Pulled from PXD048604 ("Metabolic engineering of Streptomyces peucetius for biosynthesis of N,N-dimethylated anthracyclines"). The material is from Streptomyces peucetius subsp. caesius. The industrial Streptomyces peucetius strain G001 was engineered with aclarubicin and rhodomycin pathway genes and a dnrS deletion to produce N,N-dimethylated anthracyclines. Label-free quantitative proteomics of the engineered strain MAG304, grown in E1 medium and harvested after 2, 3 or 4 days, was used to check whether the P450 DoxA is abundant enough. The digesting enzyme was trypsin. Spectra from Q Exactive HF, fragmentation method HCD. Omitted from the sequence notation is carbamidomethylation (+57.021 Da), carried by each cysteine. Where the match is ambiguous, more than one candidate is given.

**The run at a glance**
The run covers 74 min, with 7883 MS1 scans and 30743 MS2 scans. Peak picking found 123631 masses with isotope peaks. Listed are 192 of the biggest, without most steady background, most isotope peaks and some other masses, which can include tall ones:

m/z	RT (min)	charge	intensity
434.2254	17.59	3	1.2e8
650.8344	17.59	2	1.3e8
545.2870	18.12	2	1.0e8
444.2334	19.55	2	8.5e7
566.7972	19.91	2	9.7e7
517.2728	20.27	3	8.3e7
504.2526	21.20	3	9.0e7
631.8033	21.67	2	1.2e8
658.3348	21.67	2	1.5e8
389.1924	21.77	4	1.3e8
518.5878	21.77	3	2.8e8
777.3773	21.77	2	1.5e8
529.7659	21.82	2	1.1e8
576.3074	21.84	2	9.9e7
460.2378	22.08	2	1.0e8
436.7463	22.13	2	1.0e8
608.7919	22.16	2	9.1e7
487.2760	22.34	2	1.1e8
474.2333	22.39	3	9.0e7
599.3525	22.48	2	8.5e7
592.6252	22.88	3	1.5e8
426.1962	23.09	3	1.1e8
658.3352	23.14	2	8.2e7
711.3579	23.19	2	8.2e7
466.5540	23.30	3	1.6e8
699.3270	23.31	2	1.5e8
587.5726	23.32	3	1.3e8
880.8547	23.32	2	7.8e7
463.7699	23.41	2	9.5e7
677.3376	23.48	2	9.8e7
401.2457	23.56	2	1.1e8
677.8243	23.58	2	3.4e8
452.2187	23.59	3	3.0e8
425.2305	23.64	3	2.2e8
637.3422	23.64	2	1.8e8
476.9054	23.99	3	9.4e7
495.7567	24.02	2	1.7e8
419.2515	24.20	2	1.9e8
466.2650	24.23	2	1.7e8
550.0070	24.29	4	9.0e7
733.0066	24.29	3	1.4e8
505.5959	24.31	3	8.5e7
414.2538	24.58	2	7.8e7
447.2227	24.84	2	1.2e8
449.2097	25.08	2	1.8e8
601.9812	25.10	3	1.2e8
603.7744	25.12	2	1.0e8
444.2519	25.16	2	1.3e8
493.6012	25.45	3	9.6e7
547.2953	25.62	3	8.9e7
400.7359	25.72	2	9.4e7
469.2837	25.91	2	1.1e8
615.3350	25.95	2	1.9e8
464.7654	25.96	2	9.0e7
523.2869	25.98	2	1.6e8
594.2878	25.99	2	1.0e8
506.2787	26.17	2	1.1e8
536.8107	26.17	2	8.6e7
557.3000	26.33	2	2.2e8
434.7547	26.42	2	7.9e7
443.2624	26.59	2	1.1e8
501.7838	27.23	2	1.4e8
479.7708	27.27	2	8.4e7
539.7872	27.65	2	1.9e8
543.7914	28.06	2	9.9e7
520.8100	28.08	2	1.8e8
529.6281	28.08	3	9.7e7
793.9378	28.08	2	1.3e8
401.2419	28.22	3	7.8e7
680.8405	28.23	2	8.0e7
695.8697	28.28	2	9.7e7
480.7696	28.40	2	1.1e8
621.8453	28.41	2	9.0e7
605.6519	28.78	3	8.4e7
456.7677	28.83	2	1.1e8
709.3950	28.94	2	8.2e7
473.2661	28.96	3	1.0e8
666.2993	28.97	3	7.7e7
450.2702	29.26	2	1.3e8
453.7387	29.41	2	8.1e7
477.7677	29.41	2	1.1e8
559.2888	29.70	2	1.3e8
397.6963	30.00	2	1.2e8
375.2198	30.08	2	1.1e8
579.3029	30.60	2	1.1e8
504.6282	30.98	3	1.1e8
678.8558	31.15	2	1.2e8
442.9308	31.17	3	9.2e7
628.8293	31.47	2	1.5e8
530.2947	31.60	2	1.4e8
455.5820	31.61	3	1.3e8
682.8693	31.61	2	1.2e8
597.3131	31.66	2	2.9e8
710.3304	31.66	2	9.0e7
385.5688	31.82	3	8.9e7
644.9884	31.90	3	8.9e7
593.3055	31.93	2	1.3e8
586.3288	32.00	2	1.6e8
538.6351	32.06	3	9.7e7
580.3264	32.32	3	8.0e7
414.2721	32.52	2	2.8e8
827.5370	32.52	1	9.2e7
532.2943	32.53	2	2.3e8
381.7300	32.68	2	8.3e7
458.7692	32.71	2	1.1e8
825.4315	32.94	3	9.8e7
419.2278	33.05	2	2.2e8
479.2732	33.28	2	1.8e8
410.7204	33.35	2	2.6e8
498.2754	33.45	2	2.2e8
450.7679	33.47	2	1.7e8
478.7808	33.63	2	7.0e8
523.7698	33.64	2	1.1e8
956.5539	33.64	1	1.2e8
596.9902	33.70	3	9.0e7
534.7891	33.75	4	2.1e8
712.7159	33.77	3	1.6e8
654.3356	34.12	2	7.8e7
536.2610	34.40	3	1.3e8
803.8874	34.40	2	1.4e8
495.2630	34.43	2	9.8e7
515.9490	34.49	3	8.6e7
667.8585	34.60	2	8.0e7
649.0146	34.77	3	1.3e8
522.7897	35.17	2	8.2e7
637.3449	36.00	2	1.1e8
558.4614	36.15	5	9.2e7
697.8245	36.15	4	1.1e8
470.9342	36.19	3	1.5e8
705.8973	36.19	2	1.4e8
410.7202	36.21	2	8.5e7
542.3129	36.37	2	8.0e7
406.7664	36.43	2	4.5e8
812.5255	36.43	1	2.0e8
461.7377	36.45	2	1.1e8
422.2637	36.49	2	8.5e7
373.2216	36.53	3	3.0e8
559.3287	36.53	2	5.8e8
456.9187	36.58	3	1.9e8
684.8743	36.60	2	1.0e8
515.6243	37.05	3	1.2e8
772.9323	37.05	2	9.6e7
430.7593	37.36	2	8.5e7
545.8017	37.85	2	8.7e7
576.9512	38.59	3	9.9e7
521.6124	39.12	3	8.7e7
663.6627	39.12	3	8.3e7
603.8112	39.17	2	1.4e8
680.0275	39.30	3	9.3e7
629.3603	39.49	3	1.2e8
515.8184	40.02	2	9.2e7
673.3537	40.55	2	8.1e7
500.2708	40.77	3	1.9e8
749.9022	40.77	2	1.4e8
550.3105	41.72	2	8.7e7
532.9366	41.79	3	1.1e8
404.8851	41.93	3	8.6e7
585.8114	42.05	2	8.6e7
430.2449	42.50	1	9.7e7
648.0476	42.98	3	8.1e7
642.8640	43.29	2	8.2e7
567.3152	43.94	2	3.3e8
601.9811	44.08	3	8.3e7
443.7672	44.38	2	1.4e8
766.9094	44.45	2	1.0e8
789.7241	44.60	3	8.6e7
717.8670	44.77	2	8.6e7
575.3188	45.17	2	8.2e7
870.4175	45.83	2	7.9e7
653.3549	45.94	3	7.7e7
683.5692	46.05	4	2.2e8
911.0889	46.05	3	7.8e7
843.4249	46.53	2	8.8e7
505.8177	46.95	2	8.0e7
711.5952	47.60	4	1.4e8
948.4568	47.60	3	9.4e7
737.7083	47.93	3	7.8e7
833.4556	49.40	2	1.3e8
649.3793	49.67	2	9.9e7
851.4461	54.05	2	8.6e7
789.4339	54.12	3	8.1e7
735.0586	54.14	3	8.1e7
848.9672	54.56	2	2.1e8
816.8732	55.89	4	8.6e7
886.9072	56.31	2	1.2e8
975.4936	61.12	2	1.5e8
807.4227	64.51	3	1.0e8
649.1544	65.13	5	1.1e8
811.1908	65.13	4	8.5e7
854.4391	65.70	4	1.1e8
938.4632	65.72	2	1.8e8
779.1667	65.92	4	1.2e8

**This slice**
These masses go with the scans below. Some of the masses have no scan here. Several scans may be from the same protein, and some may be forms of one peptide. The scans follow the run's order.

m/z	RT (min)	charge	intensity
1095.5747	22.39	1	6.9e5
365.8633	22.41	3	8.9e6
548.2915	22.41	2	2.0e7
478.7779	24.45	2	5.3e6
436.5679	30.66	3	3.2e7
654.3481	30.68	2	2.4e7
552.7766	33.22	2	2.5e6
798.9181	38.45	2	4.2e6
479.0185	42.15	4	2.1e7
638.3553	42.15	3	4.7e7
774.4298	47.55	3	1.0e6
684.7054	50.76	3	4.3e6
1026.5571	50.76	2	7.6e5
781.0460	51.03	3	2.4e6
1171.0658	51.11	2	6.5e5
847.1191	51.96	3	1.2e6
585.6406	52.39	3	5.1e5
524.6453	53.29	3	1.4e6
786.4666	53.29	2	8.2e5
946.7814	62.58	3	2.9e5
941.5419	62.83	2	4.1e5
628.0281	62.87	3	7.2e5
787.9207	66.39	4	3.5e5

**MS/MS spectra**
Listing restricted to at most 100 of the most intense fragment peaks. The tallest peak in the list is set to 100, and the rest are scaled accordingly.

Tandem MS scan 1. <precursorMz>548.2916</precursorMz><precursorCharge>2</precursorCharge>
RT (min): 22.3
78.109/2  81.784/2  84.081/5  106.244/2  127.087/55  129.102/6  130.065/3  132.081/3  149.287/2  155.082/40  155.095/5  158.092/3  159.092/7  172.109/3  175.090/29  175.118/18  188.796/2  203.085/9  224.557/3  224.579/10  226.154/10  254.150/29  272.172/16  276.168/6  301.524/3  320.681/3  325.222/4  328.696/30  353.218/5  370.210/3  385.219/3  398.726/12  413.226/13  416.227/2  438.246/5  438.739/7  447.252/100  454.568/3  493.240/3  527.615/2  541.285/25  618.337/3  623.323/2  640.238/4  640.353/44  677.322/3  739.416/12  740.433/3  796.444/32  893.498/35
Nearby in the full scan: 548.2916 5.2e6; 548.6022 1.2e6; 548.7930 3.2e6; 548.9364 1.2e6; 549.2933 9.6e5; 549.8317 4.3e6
Peptide matches: {"AMPGVVQHTR": "99%"}
From: Delta-aminolevulinic acid dehydratase (hemB, A0ABY6I9H6)
Peaks accounted for: [(127.09, "int PG-CO"), (155.08, "int PG"), (158.09, "y1-NH3"), (175.09, "a2"), (175.12, "y1"), (203.09, "b2"), (254.15, "int PGV"), (276.17, "y2"), (320.68, "y5++"), (353.22, "int PGVV"), (370.21, "y6++"), (398.73, "y7++"), (413.23, "y3"), (438.25, "y8-H2O++"), (438.74, "y8-NH3++"), (447.25, "y8++"), (541.29, "y4"), (618.34, "int PGVVQH"), (623.32, "y5-NH3"), (640.35, "y5"), (739.42, "y6"), (796.44, "y7"), (893.50, "y8")]

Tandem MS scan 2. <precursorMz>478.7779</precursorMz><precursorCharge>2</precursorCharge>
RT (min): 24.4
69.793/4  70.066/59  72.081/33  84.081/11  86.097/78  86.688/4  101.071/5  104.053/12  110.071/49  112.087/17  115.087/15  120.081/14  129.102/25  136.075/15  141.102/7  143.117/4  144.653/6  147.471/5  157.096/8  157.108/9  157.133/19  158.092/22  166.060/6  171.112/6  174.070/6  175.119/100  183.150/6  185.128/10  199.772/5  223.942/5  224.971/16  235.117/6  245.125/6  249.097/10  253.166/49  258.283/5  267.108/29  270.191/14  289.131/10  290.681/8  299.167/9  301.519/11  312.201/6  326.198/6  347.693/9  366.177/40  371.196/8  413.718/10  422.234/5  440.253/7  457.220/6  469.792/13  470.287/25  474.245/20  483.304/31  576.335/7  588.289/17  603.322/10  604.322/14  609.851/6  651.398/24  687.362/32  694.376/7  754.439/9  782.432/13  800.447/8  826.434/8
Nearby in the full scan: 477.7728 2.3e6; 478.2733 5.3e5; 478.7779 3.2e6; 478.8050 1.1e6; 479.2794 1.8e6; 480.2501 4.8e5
Peptide matches: {"LRVNPAMR": "99%"}
From: Delta-aminolevulinic acid dehydratase (hemB, A0ABY6I9H6)
Peaks accounted for: [(70.07, "immonium P"), (72.08, "immonium V"), (86.10, "immonium L/I"), (104.05, "immonium M"), (112.09, "immonium R-NH3"), (157.11, "y1-H2O"), (158.09, "y1-NH3"), (175.12, "y1"), (253.17, "b2-NH3"), (270.19, "b2"), (289.13, "y2-NH3"), (290.68, "b5++"), (326.20, "b6++"), (413.72, "y7-NH3++"), (422.23, "y7++"), (457.22, "y4-NH3"), (474.25, "y4"), (483.30, "b4"), (588.29, "y5"), (651.40, "b6"), (687.36, "y6"), (754.44, "a7"), (782.43, "b7"), (826.43, "y7-NH3")]

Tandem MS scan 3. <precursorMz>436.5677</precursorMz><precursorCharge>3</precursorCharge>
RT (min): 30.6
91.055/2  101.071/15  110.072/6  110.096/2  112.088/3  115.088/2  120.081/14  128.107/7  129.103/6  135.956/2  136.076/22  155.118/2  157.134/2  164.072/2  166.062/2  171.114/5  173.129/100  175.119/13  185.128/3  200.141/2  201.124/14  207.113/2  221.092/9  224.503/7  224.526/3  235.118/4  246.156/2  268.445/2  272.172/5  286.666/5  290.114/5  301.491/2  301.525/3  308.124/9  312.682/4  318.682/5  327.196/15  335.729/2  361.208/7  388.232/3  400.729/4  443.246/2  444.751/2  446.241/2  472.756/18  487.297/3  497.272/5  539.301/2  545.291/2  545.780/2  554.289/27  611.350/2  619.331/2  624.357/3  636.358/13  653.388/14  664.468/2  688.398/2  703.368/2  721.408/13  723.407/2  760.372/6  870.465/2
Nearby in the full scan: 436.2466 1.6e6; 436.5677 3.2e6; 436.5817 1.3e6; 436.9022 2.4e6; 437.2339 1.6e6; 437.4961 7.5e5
Peptide matches: {"TVYGSFPGARPR": "99%"}
From: Delta-aminolevulinic acid dehydratase (hemB, A0ABY6I9H6)
Peaks accounted for: [(112.09, "immonium R-NH3"), (120.08, "immonium F"), (136.08, "immonium Y"), (173.13, "a2"), (175.12, "y1"), (201.12, "b2"), (221.09, "int YG"), (272.17, "y2"), (290.11, "int YGS-H2O"), (308.12, "int YGS"), (318.68, "y6-NH3++"), (327.20, "y6++"), (400.73, "y7++"), (472.76, "y9++"), (539.30, "y5-NH3"), (545.78, "y10-NH3++"), (554.29, "y10++"), (636.36, "y6-NH3"), (653.39, "y6"), (870.47, "y8-NH3")]
Looks chimeric with: SLLGSQPHVVNR [z=3] - y3 388.23, y4 487.30, y5 624.36, y6 721.41

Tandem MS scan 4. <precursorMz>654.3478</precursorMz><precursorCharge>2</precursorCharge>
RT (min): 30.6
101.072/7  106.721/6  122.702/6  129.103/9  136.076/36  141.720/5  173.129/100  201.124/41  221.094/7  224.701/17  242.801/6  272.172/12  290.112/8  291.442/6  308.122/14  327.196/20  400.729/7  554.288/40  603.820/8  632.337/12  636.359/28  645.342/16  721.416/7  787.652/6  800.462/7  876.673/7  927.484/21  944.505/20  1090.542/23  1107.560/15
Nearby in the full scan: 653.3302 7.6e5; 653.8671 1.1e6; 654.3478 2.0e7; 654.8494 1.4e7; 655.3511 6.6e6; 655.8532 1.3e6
Same neutral mass as scan 3, at another charge and at about the same time. The peaks in common include that scan's b2, y2, y6++, y7++ and y10++.
Peptide matches: {"TVYGSFPGARPR": "99%"}
From: Delta-aminolevulinic acid dehydratase (hemB, A0ABY6I9H6)
Peaks accounted for: [(136.08, "immonium Y"), (173.13, "a2"), (201.12, "b2"), (221.09, "int YG"), (272.17, "y2"), (290.11, "int YGS-H2O"), (308.12, "int YGS"), (327.20, "y6++"), (400.73, "y7++"), (554.29, "y10++"), (603.82, "y11++"), (636.36, "y6-NH3"), (645.34, "prec-H2O++"), (800.46, "y7"), (927.48, "y9-NH3"), (944.51, "y9"), (1090.54, "y10-NH3"), (1107.56, "y10")]

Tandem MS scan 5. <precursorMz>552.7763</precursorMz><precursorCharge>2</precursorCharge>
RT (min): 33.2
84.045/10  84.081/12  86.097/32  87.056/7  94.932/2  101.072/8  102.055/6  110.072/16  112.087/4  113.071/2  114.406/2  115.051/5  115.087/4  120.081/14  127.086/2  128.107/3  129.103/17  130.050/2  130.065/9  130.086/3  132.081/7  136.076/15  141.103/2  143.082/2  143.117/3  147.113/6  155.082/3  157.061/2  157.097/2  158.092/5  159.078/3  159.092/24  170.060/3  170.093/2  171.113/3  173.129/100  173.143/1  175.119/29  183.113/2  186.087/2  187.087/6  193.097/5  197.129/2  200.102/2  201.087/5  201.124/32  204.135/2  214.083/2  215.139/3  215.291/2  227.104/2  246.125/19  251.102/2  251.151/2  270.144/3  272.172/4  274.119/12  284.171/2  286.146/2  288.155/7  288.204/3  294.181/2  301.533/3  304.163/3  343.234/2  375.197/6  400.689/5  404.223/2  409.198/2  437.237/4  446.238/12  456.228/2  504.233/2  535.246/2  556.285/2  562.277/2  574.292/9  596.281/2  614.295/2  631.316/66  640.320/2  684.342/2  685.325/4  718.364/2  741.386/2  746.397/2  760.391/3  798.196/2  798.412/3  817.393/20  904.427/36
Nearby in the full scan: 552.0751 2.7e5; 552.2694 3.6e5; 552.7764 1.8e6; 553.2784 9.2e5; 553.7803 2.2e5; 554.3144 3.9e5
Peptide matches: {"SLSWGQAAER": "99%"}
From: AMP-dependent synthetase/ligase (OGH68_11605, A0ABY6I892)
Peaks accounted for: [(84.05, "immonium E-H2O"), (86.10, "immonium L/I"), (101.07, "immonium Q"), (102.06, "immonium E"), (112.09, "immonium R-NH3"), (115.09, "int AA-CO"), (143.08, "int AA"), (158.09, "y1-NH3"), (159.09, "immonium W"), (173.13, "a2"), (175.12, "y1"), (183.11, "b2-H2O"), (186.09, "int GQ"), (200.10, "int QA"), (201.09, "int AE"), (201.12, "b2"), (246.13, "int SW-CO"), (270.14, "b3-H2O"), (274.12, "int SW"), (286.15, "y2-H2O"), (288.16, "b3"), (304.16, "y2"), (375.20, "y3"), (400.69, "y7-NH3++"), (409.20, "y7++"), (446.24, "y4"), (456.23, "b4-H2O"), (556.29, "y5-H2O"), (574.29, "y5"), (614.30, "y6-NH3"), (631.32, "y6"), (817.39, "y7"), (904.43, "y8")]

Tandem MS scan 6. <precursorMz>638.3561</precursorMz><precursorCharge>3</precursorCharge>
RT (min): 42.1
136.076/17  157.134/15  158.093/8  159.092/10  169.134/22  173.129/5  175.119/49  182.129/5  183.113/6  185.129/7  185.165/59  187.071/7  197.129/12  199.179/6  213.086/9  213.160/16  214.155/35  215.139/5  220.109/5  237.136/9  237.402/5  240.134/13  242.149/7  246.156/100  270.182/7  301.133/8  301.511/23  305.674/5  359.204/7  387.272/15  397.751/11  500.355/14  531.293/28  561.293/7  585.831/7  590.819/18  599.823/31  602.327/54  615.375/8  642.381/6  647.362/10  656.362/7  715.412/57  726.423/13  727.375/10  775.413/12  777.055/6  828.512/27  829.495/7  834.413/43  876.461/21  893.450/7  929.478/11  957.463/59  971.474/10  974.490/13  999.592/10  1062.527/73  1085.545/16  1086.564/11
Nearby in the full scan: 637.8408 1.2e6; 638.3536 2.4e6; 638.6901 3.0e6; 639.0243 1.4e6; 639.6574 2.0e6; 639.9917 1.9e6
Peptide matches: {"ALGRAEETEKLIAGIDAR": "99%"}
Peaks accounted for: [(157.13, "a2"), (158.09, "y1-NH3"), (175.12, "y1"), (185.13, "b2"), (187.07, "int DA"), (214.16, "a3"), (242.15, "b3"), (246.16, "y2"), (531.29, "y5"), (590.82, "b11-H2O++"), (599.82, "b11++"), (602.33, "y6"), (647.36, "b12-H2O++"), (656.36, "b12++"), (715.41, "y7"), (727.38, "b7"), (957.46, "b9")]

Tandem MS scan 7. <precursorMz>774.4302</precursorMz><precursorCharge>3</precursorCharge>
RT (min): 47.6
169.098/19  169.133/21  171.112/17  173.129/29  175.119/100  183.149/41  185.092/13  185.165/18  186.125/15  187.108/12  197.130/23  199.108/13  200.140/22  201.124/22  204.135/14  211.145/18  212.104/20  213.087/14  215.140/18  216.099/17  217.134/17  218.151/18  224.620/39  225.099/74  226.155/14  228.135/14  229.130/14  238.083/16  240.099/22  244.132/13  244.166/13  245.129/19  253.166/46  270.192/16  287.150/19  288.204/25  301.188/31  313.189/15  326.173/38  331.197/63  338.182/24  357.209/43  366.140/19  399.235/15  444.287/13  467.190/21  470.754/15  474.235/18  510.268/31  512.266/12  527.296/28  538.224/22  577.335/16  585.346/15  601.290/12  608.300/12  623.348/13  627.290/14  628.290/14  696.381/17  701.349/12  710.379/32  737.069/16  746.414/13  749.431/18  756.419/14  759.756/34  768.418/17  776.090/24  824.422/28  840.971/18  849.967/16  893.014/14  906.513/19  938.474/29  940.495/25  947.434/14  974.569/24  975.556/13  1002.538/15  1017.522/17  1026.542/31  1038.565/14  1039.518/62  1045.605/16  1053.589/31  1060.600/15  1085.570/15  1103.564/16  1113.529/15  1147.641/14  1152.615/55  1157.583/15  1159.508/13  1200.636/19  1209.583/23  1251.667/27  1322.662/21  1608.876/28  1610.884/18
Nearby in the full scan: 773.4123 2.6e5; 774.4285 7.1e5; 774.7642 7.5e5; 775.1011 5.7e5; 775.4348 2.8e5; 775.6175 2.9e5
Peptide matches: {"LRETGRPFLVLTNNSIYTAR": "99%"}
From: HAD-IIA family hydrolase (OGH68_12920, A0ABY6I5M6)
Peaks accounted for: [(175.12, "y1"), (229.13, "y2-NH3"), (253.17, "b2-NH3"), (270.19, "b2"), (357.21, "b6++"), (399.24, "b3"), (470.75, "b8-NH3++"), (510.27, "y4"), (527.30, "b9-NH3++"), (585.35, "b10++"), (623.35, "y5"), (696.38, "b6-NH3"), (710.38, "y6"), (749.43, "b13++"), (756.42, "y13++"), (768.42, "prec-H2O+++"), (824.42, "y7"), (840.97, "b15-H2O++"), (849.97, "b15++"), (906.51, "b16++"), (938.47, "y8"), (940.50, "b8-NH3"), (1026.54, "y18++"), (1038.57, "b18++"), (1039.52, "y9"), (1053.59, "b9-NH3"), (1152.62, "y10"), (1251.67, "y11"), (1608.88, "y14")]

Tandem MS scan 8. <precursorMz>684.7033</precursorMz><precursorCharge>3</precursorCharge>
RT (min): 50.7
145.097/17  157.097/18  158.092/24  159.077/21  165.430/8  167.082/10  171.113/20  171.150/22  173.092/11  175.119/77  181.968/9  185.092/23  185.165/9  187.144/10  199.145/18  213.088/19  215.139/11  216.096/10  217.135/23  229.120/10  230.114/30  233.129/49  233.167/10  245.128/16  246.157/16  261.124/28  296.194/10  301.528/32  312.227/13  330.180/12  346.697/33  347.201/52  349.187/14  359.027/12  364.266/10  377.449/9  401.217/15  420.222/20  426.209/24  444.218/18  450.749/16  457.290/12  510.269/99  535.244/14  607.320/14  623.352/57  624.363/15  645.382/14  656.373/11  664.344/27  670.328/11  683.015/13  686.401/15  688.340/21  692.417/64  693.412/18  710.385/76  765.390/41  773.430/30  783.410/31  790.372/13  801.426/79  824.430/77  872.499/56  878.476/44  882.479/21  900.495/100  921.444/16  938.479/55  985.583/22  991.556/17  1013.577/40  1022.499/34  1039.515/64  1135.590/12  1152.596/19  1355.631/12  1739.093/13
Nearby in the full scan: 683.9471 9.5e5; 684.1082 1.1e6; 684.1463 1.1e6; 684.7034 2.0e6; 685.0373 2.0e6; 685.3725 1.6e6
Against scan 7, this peptide measures about 269.18 Da lighter. The peaks in common include scan 7's y1, y4, y5, y6, y7, y8, y9 and y10. Moved by the same mass, divided by the ion's charge: scan 7's b10++ to 450.75 (b8++ here).
Peptide matches: {"ETGRPFLVLTNNSIYTAR": "99%"}
From: HAD-IIA family hydrolase (OGH68_12920, A0ABY6I5M6)
Peaks accounted for: [(145.10, "int TA-CO"), (158.09, "y1-NH3"), (159.08, "int TG"), (173.09, "int TA"), (175.12, "y1"), (187.14, "int LT-CO"), (213.09, "b2-H2O"), (215.14, "int LT"), (216.10, "int TN"), (217.14, "int PF-CO"), (245.13, "int PF"), (246.16, "y2"), (330.18, "y3-NH3"), (347.20, "y3"), (401.22, "b7++"), (426.21, "b4-H2O"), (444.22, "b4"), (450.75, "b8++"), (510.27, "y4"), (623.35, "y5"), (670.33, "b6-H2O"), (688.34, "b6"), (710.39, "y6"), (773.43, "a7"), (783.41, "b7-H2O"), (801.43, "b7"), (824.43, "y7"), (872.50, "a8"), (882.48, "b8-H2O"), (900.50, "b8"), (921.44, "y8-NH3"), (938.48, "y8"), (985.58, "a9"), (1013.58, "b9"), (1022.50, "y9-NH3"), (1039.52, "y9"), (1135.59, "y10-NH3"), (1152.60, "y10")]

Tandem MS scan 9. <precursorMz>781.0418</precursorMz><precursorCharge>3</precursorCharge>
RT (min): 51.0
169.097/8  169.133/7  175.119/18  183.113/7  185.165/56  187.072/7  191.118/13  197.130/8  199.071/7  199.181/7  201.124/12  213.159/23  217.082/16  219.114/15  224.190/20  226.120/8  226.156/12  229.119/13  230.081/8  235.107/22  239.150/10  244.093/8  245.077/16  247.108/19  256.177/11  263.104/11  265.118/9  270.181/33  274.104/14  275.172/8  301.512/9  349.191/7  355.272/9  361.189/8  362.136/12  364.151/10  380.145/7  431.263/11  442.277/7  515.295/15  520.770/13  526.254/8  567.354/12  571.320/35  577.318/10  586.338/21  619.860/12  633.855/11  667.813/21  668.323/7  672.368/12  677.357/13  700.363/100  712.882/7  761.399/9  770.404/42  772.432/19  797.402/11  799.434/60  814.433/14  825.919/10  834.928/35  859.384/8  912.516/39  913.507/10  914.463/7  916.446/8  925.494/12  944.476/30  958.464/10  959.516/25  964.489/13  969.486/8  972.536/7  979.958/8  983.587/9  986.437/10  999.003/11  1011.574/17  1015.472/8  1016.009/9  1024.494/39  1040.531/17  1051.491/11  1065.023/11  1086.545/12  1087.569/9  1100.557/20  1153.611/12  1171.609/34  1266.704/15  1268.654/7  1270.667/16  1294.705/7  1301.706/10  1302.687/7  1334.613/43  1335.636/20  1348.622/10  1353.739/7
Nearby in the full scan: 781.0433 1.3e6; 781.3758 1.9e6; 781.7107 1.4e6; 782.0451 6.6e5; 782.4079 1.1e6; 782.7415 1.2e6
Peptide matches: {"VRVSEEPKDLLSADEYTDFAG": "90%"}
Peaks accounted for: [(239.15, "b2-NH3"), (256.18, "b2"), (274.10, "int SAD"), (362.14, "int YTD-H2O"), (364.15, "int TDF"), (380.15, "int YTD"), (442.28, "b4"), (520.77, "b9++"), (571.32, "b5"), (577.32, "b10++"), (633.86, "b11++"), (672.37, "a6"), (700.36, "b6"), (712.88, "b13++"), (761.40, "b14-H2O++"), (770.40, "b14++"), (797.40, "b7"), (825.92, "b15-H2O++"), (834.93, "b15++"), (916.45, "b16++"), (925.49, "b8"), (958.46, "b17-NH3++"), (1015.47, "b18-H2O++"), (1024.49, "b18++"), (1040.53, "b9"), (1153.61, "b10"), (1266.70, "b11"), (1353.74, "b12")]

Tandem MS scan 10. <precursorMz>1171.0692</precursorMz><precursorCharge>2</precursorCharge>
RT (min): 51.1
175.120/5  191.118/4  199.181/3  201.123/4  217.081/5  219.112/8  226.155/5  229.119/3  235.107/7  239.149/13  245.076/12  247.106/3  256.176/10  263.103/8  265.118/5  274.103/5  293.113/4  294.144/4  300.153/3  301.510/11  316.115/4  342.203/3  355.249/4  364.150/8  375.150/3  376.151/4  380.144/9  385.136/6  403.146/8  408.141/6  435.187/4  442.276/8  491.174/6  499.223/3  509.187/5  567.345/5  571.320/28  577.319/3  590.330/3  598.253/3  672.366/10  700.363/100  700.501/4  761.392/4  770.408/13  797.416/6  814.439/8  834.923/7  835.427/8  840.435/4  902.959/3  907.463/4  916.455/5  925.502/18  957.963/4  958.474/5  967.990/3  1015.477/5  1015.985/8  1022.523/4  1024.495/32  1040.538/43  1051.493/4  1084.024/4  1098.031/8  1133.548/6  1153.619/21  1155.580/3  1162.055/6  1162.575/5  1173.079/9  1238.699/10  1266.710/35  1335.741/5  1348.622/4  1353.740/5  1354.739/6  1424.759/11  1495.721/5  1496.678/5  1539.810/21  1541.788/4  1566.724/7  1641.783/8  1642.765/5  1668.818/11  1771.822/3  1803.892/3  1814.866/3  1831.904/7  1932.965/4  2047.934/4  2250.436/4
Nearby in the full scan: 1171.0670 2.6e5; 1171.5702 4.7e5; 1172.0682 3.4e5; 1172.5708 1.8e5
Same neutral mass as scan 9, at another charge and at about the same time. Recurring here: that scan's b10, b10++, b11, b12, b14++, b15++, b16++ and b18++.
Peptide matches: {"VRVSEEPKDLLSADEYTDFAG": "99%"}
Peaks accounted for: [(191.12, "int FA-CO"), (201.12, "int LS"), (217.08, "int SE"), (219.11, "int FA"), (226.16, "int PK"), (229.12, "int DL"), (235.11, "int DF-CO"), (239.15, "b2-NH3"), (245.08, "int DE"), (247.11, "int YT-H2O"), (256.18, "b2"), (263.10, "int DF"), (265.12, "int YT"), (274.10, "int SAD"), (293.11, "int EY"), (294.14, "y3"), (316.12, "int ADE"), (342.20, "int DLL"), (355.25, "b3"), (364.15, "int TDF"), (380.14, "int YTD"), (403.15, "int SADE"), (408.14, "int DEY"), (435.19, "int TDFA"), (442.28, "b4"), (509.19, "int DEYT"), (571.32, "b5"), (577.32, "b10++"), (672.37, "a6"), (700.36, "b6"), (761.39, "b14-H2O++"), (770.41, "b14++"), (797.42, "b7"), (834.92, "b15++"), (835.43, "b15++ 13C"), (907.46, "b16-H2O++"), (916.46, "b16++"), (925.50, "b8"), (957.96, "b17-H2O++"), (958.47, "b17-NH3++"), (1015.48, "b18-H2O++"), (1015.99, "b18-NH3++"), (1022.52, "b9-H2O"), (1024.50, "b18++"), (1040.54, "b9"), (1098.03, "b19++"), (1133.55, "b20++"), (1153.62, "b10"), (1162.06, "prec-H2O++"), (1266.71, "b11"), (1335.74, "b12-H2O"), (1353.74, "b12"), (1354.74, "b12 13C"), (1424.76, "b13"), (1539.81, "b14"), (1641.78, "y15"), (1668.82, "b15"), (1814.87, "b16-NH3"), (1831.90, "b16"), (1932.97, "b17")]

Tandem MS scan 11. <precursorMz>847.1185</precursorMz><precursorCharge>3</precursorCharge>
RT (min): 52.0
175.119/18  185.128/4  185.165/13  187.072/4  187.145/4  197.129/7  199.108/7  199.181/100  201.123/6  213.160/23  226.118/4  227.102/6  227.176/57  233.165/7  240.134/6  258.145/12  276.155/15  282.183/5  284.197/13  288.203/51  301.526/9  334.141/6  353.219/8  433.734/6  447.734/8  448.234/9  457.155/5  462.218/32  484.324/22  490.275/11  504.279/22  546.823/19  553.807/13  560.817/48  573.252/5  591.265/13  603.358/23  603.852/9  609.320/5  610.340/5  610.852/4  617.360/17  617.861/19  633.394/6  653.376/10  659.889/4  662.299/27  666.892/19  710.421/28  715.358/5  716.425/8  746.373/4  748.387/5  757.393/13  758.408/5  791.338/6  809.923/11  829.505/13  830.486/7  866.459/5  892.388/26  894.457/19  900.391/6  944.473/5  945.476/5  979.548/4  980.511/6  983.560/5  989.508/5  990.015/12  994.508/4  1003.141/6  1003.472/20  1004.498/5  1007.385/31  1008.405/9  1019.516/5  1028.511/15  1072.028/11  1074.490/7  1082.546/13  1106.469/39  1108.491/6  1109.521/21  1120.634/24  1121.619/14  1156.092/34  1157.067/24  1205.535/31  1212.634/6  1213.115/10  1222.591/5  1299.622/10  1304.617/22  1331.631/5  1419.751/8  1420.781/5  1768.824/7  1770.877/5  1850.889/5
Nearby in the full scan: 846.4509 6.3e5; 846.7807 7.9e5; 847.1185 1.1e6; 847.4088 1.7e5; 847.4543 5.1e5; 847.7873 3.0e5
Peptide matches: no confident match

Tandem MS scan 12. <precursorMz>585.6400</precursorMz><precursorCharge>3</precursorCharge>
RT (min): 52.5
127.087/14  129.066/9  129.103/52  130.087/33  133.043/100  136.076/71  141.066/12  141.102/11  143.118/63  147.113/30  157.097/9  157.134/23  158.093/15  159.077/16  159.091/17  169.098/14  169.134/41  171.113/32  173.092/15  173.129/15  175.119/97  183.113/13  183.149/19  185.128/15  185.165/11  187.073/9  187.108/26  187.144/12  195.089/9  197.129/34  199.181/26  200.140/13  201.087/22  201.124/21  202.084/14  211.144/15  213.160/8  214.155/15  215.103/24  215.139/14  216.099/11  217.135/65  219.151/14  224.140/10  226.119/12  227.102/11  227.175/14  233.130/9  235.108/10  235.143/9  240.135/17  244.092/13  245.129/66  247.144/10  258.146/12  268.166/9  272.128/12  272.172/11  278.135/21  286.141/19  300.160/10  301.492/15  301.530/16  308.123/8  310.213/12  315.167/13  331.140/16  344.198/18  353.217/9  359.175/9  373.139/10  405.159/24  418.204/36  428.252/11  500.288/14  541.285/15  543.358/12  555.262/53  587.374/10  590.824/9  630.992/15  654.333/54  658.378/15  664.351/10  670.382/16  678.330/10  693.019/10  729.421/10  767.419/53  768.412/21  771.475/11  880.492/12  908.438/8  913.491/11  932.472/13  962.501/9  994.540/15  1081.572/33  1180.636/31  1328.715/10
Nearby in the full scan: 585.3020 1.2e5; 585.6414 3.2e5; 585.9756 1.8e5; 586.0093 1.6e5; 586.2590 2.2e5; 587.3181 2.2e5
Peptide matches: {"AVCPFVSNILVHGADR": "99%"}
From: AMP-dependent synthetase/ligase (OGH68_11605, A0ABY6I892)
Peaks accounted for: [(133.04, "immonium C(cam)"), (143.12, "a2"), (158.09, "y1-NH3"), (171.11, "b2"), (175.12, "y1"), (244.09, "int GAD"), (278.14, "y5++"), (315.17, "int SNI"), (331.14, "b3"), (344.20, "int PFV"), (405.16, "int CPF"), (418.20, "y4"), (428.25, "int SNIL"), (541.29, "y10++"), (555.26, "y5"), (590.82, "y11++"), (654.33, "y6"), (664.35, "y12++"), (767.42, "y7"), (880.49, "y8"), (994.54, "y9"), (1081.57, "y10"), (1180.64, "y11")]

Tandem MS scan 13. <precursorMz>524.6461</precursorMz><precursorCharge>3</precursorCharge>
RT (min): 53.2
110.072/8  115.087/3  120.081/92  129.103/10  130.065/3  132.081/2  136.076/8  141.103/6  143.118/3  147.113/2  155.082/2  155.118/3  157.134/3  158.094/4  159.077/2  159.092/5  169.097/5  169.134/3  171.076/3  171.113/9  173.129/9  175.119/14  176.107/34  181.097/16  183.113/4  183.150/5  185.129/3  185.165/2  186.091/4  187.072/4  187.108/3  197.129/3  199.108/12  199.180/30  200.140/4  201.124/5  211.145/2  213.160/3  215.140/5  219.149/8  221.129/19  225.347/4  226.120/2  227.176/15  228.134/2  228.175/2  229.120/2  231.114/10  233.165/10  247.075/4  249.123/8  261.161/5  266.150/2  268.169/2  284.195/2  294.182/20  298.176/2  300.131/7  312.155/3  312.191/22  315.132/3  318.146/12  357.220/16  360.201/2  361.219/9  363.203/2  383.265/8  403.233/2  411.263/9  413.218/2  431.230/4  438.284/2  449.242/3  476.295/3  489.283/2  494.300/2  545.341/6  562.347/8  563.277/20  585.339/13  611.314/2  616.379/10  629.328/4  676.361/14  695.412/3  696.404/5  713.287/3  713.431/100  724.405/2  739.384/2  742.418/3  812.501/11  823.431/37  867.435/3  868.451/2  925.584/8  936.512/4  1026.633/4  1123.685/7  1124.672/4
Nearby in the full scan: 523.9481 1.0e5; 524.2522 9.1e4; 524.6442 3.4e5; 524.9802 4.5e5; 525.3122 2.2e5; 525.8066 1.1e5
Peptide matches: {"FTSLPTLVPALREK": "99%"}
Peaks accounted for: [(120.08, "immonium F"), (129.10, "y1-H2O"), (147.11, "y1"), (221.13, "a2"), (231.11, "b2-H2O"), (249.12, "b2"), (294.18, "int LPT-H2O"), (298.18, "int SLP"), (312.19, "int LPT"), (318.15, "b3-H2O"), (357.22, "y6++"), (411.26, "int PTLV"), (431.23, "b4-H2O"), (438.28, "int PALR"), (449.24, "b4"), (545.34, "y4"), (562.35, "y10++"), (616.38, "y5"), (629.33, "b6-H2O"), (696.40, "y6-NH3"), (713.43, "y6"), (742.42, "b7-H2O"), (812.50, "y7"), (925.58, "y8"), (1026.63, "y9"), (1123.69, "y10")]

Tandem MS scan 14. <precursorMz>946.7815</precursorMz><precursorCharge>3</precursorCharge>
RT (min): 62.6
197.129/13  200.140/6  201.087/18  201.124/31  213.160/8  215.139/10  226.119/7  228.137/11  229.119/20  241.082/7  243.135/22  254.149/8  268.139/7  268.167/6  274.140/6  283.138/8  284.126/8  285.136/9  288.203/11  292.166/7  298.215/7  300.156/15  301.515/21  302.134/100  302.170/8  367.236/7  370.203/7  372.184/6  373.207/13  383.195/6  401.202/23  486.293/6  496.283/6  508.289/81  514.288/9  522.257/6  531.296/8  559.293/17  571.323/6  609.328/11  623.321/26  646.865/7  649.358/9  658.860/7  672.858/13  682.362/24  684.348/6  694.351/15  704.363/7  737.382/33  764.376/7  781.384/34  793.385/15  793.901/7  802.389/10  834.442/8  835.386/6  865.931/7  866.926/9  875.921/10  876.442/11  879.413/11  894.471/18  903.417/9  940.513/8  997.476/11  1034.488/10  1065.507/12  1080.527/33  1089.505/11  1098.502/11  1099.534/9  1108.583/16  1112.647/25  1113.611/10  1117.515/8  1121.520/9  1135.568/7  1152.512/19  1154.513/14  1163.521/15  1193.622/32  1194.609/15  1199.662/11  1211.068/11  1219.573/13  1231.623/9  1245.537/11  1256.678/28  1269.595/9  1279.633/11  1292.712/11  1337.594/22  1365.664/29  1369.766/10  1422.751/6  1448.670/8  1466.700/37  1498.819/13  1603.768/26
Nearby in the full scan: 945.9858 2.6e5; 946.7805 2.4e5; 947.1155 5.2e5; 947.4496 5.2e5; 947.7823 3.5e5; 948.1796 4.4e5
Peptide matches: {"TAEVLESDGWFHTGDIGELSADGYLR": "99%"}
From: AMP-dependent synthetase/ligase (OGH68_11605, A0ABY6I892)
Peaks accounted for: [(201.09, "int AE"), (201.12, "int LS"), (213.16, "int VL"), (215.14, "int LE-CO"), (229.12, "int EV"), (243.14, "int LE"), (274.14, "a3"), (284.13, "b3-H2O"), (285.14, "int FH"), (288.20, "y2"), (300.16, "int AEV"), (302.13, "b3"), (373.21, "a4"), (383.20, "b4-H2O"), (401.20, "b4"), (486.29, "a5"), (496.28, "b5-H2O"), (508.29, "y4"), (514.29, "b5"), (623.32, "y5"), (694.35, "y6"), (781.38, "y7"), (793.39, "y15-H2O++"), (802.39, "y15++"), (866.93, "y16-H2O++"), (875.92, "y16++"), (894.47, "y8"), (997.48, "y18++"), (1080.53, "y10"), (1089.51, "y20-H2O++"), (1098.50, "y20++"), (1154.51, "y21-NH3++"), (1193.62, "y11"), (1211.07, "y22-NH3++"), (1219.57, "y22++"), (1365.66, "y13"), (1466.70, "y14"), (1603.77, "y15")]

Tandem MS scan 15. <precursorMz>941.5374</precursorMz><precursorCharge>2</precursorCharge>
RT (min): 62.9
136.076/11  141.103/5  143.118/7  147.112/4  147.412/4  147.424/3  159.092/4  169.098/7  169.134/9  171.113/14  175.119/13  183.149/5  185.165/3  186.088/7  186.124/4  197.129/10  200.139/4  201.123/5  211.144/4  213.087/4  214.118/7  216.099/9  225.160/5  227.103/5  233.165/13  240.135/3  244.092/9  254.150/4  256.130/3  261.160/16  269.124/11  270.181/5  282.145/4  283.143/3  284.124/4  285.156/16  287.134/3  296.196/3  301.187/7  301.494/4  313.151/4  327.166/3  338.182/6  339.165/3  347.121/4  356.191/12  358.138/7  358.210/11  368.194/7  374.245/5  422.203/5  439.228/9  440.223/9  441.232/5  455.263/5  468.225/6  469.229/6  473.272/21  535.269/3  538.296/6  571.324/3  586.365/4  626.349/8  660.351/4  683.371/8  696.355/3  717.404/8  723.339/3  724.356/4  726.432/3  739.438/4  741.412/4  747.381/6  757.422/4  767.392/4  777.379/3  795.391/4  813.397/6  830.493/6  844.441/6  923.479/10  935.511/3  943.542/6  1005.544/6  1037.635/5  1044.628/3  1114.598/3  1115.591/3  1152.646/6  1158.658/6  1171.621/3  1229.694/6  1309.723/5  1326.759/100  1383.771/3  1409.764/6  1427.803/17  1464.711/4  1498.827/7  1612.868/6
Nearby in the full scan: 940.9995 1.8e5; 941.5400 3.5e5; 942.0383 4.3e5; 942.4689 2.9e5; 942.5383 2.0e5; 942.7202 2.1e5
Peptide matches: {"VAVNATPANTLLMLQAVR": "99%"}
From: Deoxyribose-phosphate aldolase (deoC, A0ABY6IHY5)
Peaks accounted for: [(143.12, "a2"), (171.11, "b2"), (175.12, "y1"), (269.12, "int NAT-H2O"), (270.18, "b3"), (285.16, "int AVN"), (287.13, "int NAT"), (356.19, "int AVNA"), (455.26, "b5"), (538.30, "b6-H2O"), (571.32, "y10-NH3++"), (586.37, "y5"), (717.40, "y6"), (741.41, "y14-NH3++"), (830.49, "y7"), (1044.63, "y9"), (1158.66, "y10"), (1229.69, "y11"), (1309.72, "y12-NH3"), (1326.76, "y12"), (1409.76, "b14"), (1427.80, "y13"), (1498.83, "y14"), (1612.87, "y15")]

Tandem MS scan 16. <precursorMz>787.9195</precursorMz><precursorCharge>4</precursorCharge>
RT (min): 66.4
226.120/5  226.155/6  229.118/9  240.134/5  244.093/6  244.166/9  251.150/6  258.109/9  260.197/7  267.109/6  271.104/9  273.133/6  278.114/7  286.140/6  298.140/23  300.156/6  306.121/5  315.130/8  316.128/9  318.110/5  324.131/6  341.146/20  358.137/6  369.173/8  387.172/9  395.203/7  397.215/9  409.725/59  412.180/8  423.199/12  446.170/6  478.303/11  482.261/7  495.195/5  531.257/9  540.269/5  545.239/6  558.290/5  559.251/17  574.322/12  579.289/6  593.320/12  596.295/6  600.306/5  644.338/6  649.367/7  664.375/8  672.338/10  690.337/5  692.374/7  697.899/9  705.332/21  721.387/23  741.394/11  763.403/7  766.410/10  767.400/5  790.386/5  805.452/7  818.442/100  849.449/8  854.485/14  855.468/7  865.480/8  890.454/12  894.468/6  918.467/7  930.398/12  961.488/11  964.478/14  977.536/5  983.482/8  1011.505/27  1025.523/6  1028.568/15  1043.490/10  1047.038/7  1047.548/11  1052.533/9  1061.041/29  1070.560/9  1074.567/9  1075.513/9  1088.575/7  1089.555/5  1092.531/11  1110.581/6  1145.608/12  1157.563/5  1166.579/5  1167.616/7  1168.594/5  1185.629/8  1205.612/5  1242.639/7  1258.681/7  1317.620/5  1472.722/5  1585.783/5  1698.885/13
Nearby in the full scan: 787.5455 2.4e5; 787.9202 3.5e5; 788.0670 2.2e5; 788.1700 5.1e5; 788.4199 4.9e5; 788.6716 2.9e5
Peptide matches: {"KPIESWLTDMDGVLIHEGVPIPGADAFIK": "99%"}
From: HAD-IIA family hydrolase (OGH68_12920, A0ABY6I5M6)
Peaks accounted for: [(226.12, "int PGA"), (226.16, "b2"), (244.09, "int GAD"), (258.11, "int ADA"), (260.20, "y2"), (306.12, "int HEG-H2O"), (315.13, "int GADA"), (324.13, "int HEG"), (341.15, "int PGAD"), (409.73, "y8++"), (423.20, "int HEGV"), (478.30, "y4"), (559.25, "int PGADAF"), (593.32, "y5"), (664.38, "y6"), (721.39, "y7"), (741.39, "b6"), (818.44, "y8"), (854.49, "b7"), (894.47, "y25+++"), (918.47, "b16++"), (1011.51, "b18++"), (1028.57, "y10"), (1052.53, "b9-H2O"), (1061.04, "b19++"), (1070.56, "b9"), (1088.58, "y21-H2O++"), (1205.61, "b22-H2O++"), (1472.72, "b13"), (1585.78, "b14"), (1698.89, "b15")]
Looks chimeric with: GDITLEEAEQALQDFQGQLEK [z=3] - b3 286.14, y5 574.32, y7 849.45, y8 964.48, y9 1092.53

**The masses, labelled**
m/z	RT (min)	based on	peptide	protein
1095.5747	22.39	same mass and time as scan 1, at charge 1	AMPGVVQHTR	hemB
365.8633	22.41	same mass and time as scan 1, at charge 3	AMPGVVQHTR	hemB
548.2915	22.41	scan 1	AMPGVVQHTR	hemB
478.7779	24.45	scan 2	LRVNPAMR	hemB
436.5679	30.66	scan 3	TVYGSFPGARPR	hemB
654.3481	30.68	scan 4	TVYGSFPGARPR	hemB
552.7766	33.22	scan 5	SLSWGQAAER	AMP-dependent synthetase/ligase (A0ABY6I892)
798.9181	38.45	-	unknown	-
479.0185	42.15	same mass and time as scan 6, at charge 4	ALGRAEETEKLIAGIDAR	-
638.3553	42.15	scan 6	ALGRAEETEKLIAGIDAR	-
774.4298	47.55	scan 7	LRETGRPFLVLTNNSIYTAR	HAD-IIA family hydrolase (A0ABY6I5M6)
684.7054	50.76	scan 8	ETGRPFLVLTNNSIYTAR	HAD-IIA family hydrolase (A0ABY6I5M6)
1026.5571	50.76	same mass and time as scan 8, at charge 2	ETGRPFLVLTNNSIYTAR	HAD-IIA family hydrolase (A0ABY6I5M6)
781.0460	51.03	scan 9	VRVSEEPKDLLSADEYTDFAG	-
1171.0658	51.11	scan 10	VRVSEEPKDLLSADEYTDFAG	-
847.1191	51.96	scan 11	unknown	-
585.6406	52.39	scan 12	AVCPFVSNILVHGADR	AMP-dependent synthetase/ligase (A0ABY6I892)
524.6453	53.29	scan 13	FTSLPTLVPALREK	-
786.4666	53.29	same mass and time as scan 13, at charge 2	FTSLPTLVPALREK	-
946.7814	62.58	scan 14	TAEVLESDGWFHTGDIGELSADGYLR	AMP-dependent synthetase/ligase (A0ABY6I892)
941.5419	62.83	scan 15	VAVNATPANTLLMLQAVR	deoC
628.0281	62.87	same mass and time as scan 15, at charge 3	VAVNATPANTLLMLQAVR	deoC
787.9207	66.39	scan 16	KPIESWLTDMDGVLIHEGVPIPGADAFIK	HAD-IIA family hydrolase (A0ABY6I5M6)

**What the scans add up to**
- Scans 1, 2, 3 and 4: 3 peptides of Delta-aminolevulinic acid dehydratase (hemB, A0ABY6I9H6). These scans cover residues 2-13, 15-22 and 53-62 of its 333 residues.
- Scans 5, 12 and 14: 3 peptides of AMP-dependent synthetase/ligase (OGH68_11605, A0ABY6I892). These scans cover residues 49-58, 457-482 and 510-525 of its 629 residues.
- Scans 7, 8 and 16: 3 peptides of HAD-IIA family hydrolase (OGH68_12920, A0ABY6I5M6). These scans cover residues 5-33 and 35-54 of its 259 residues.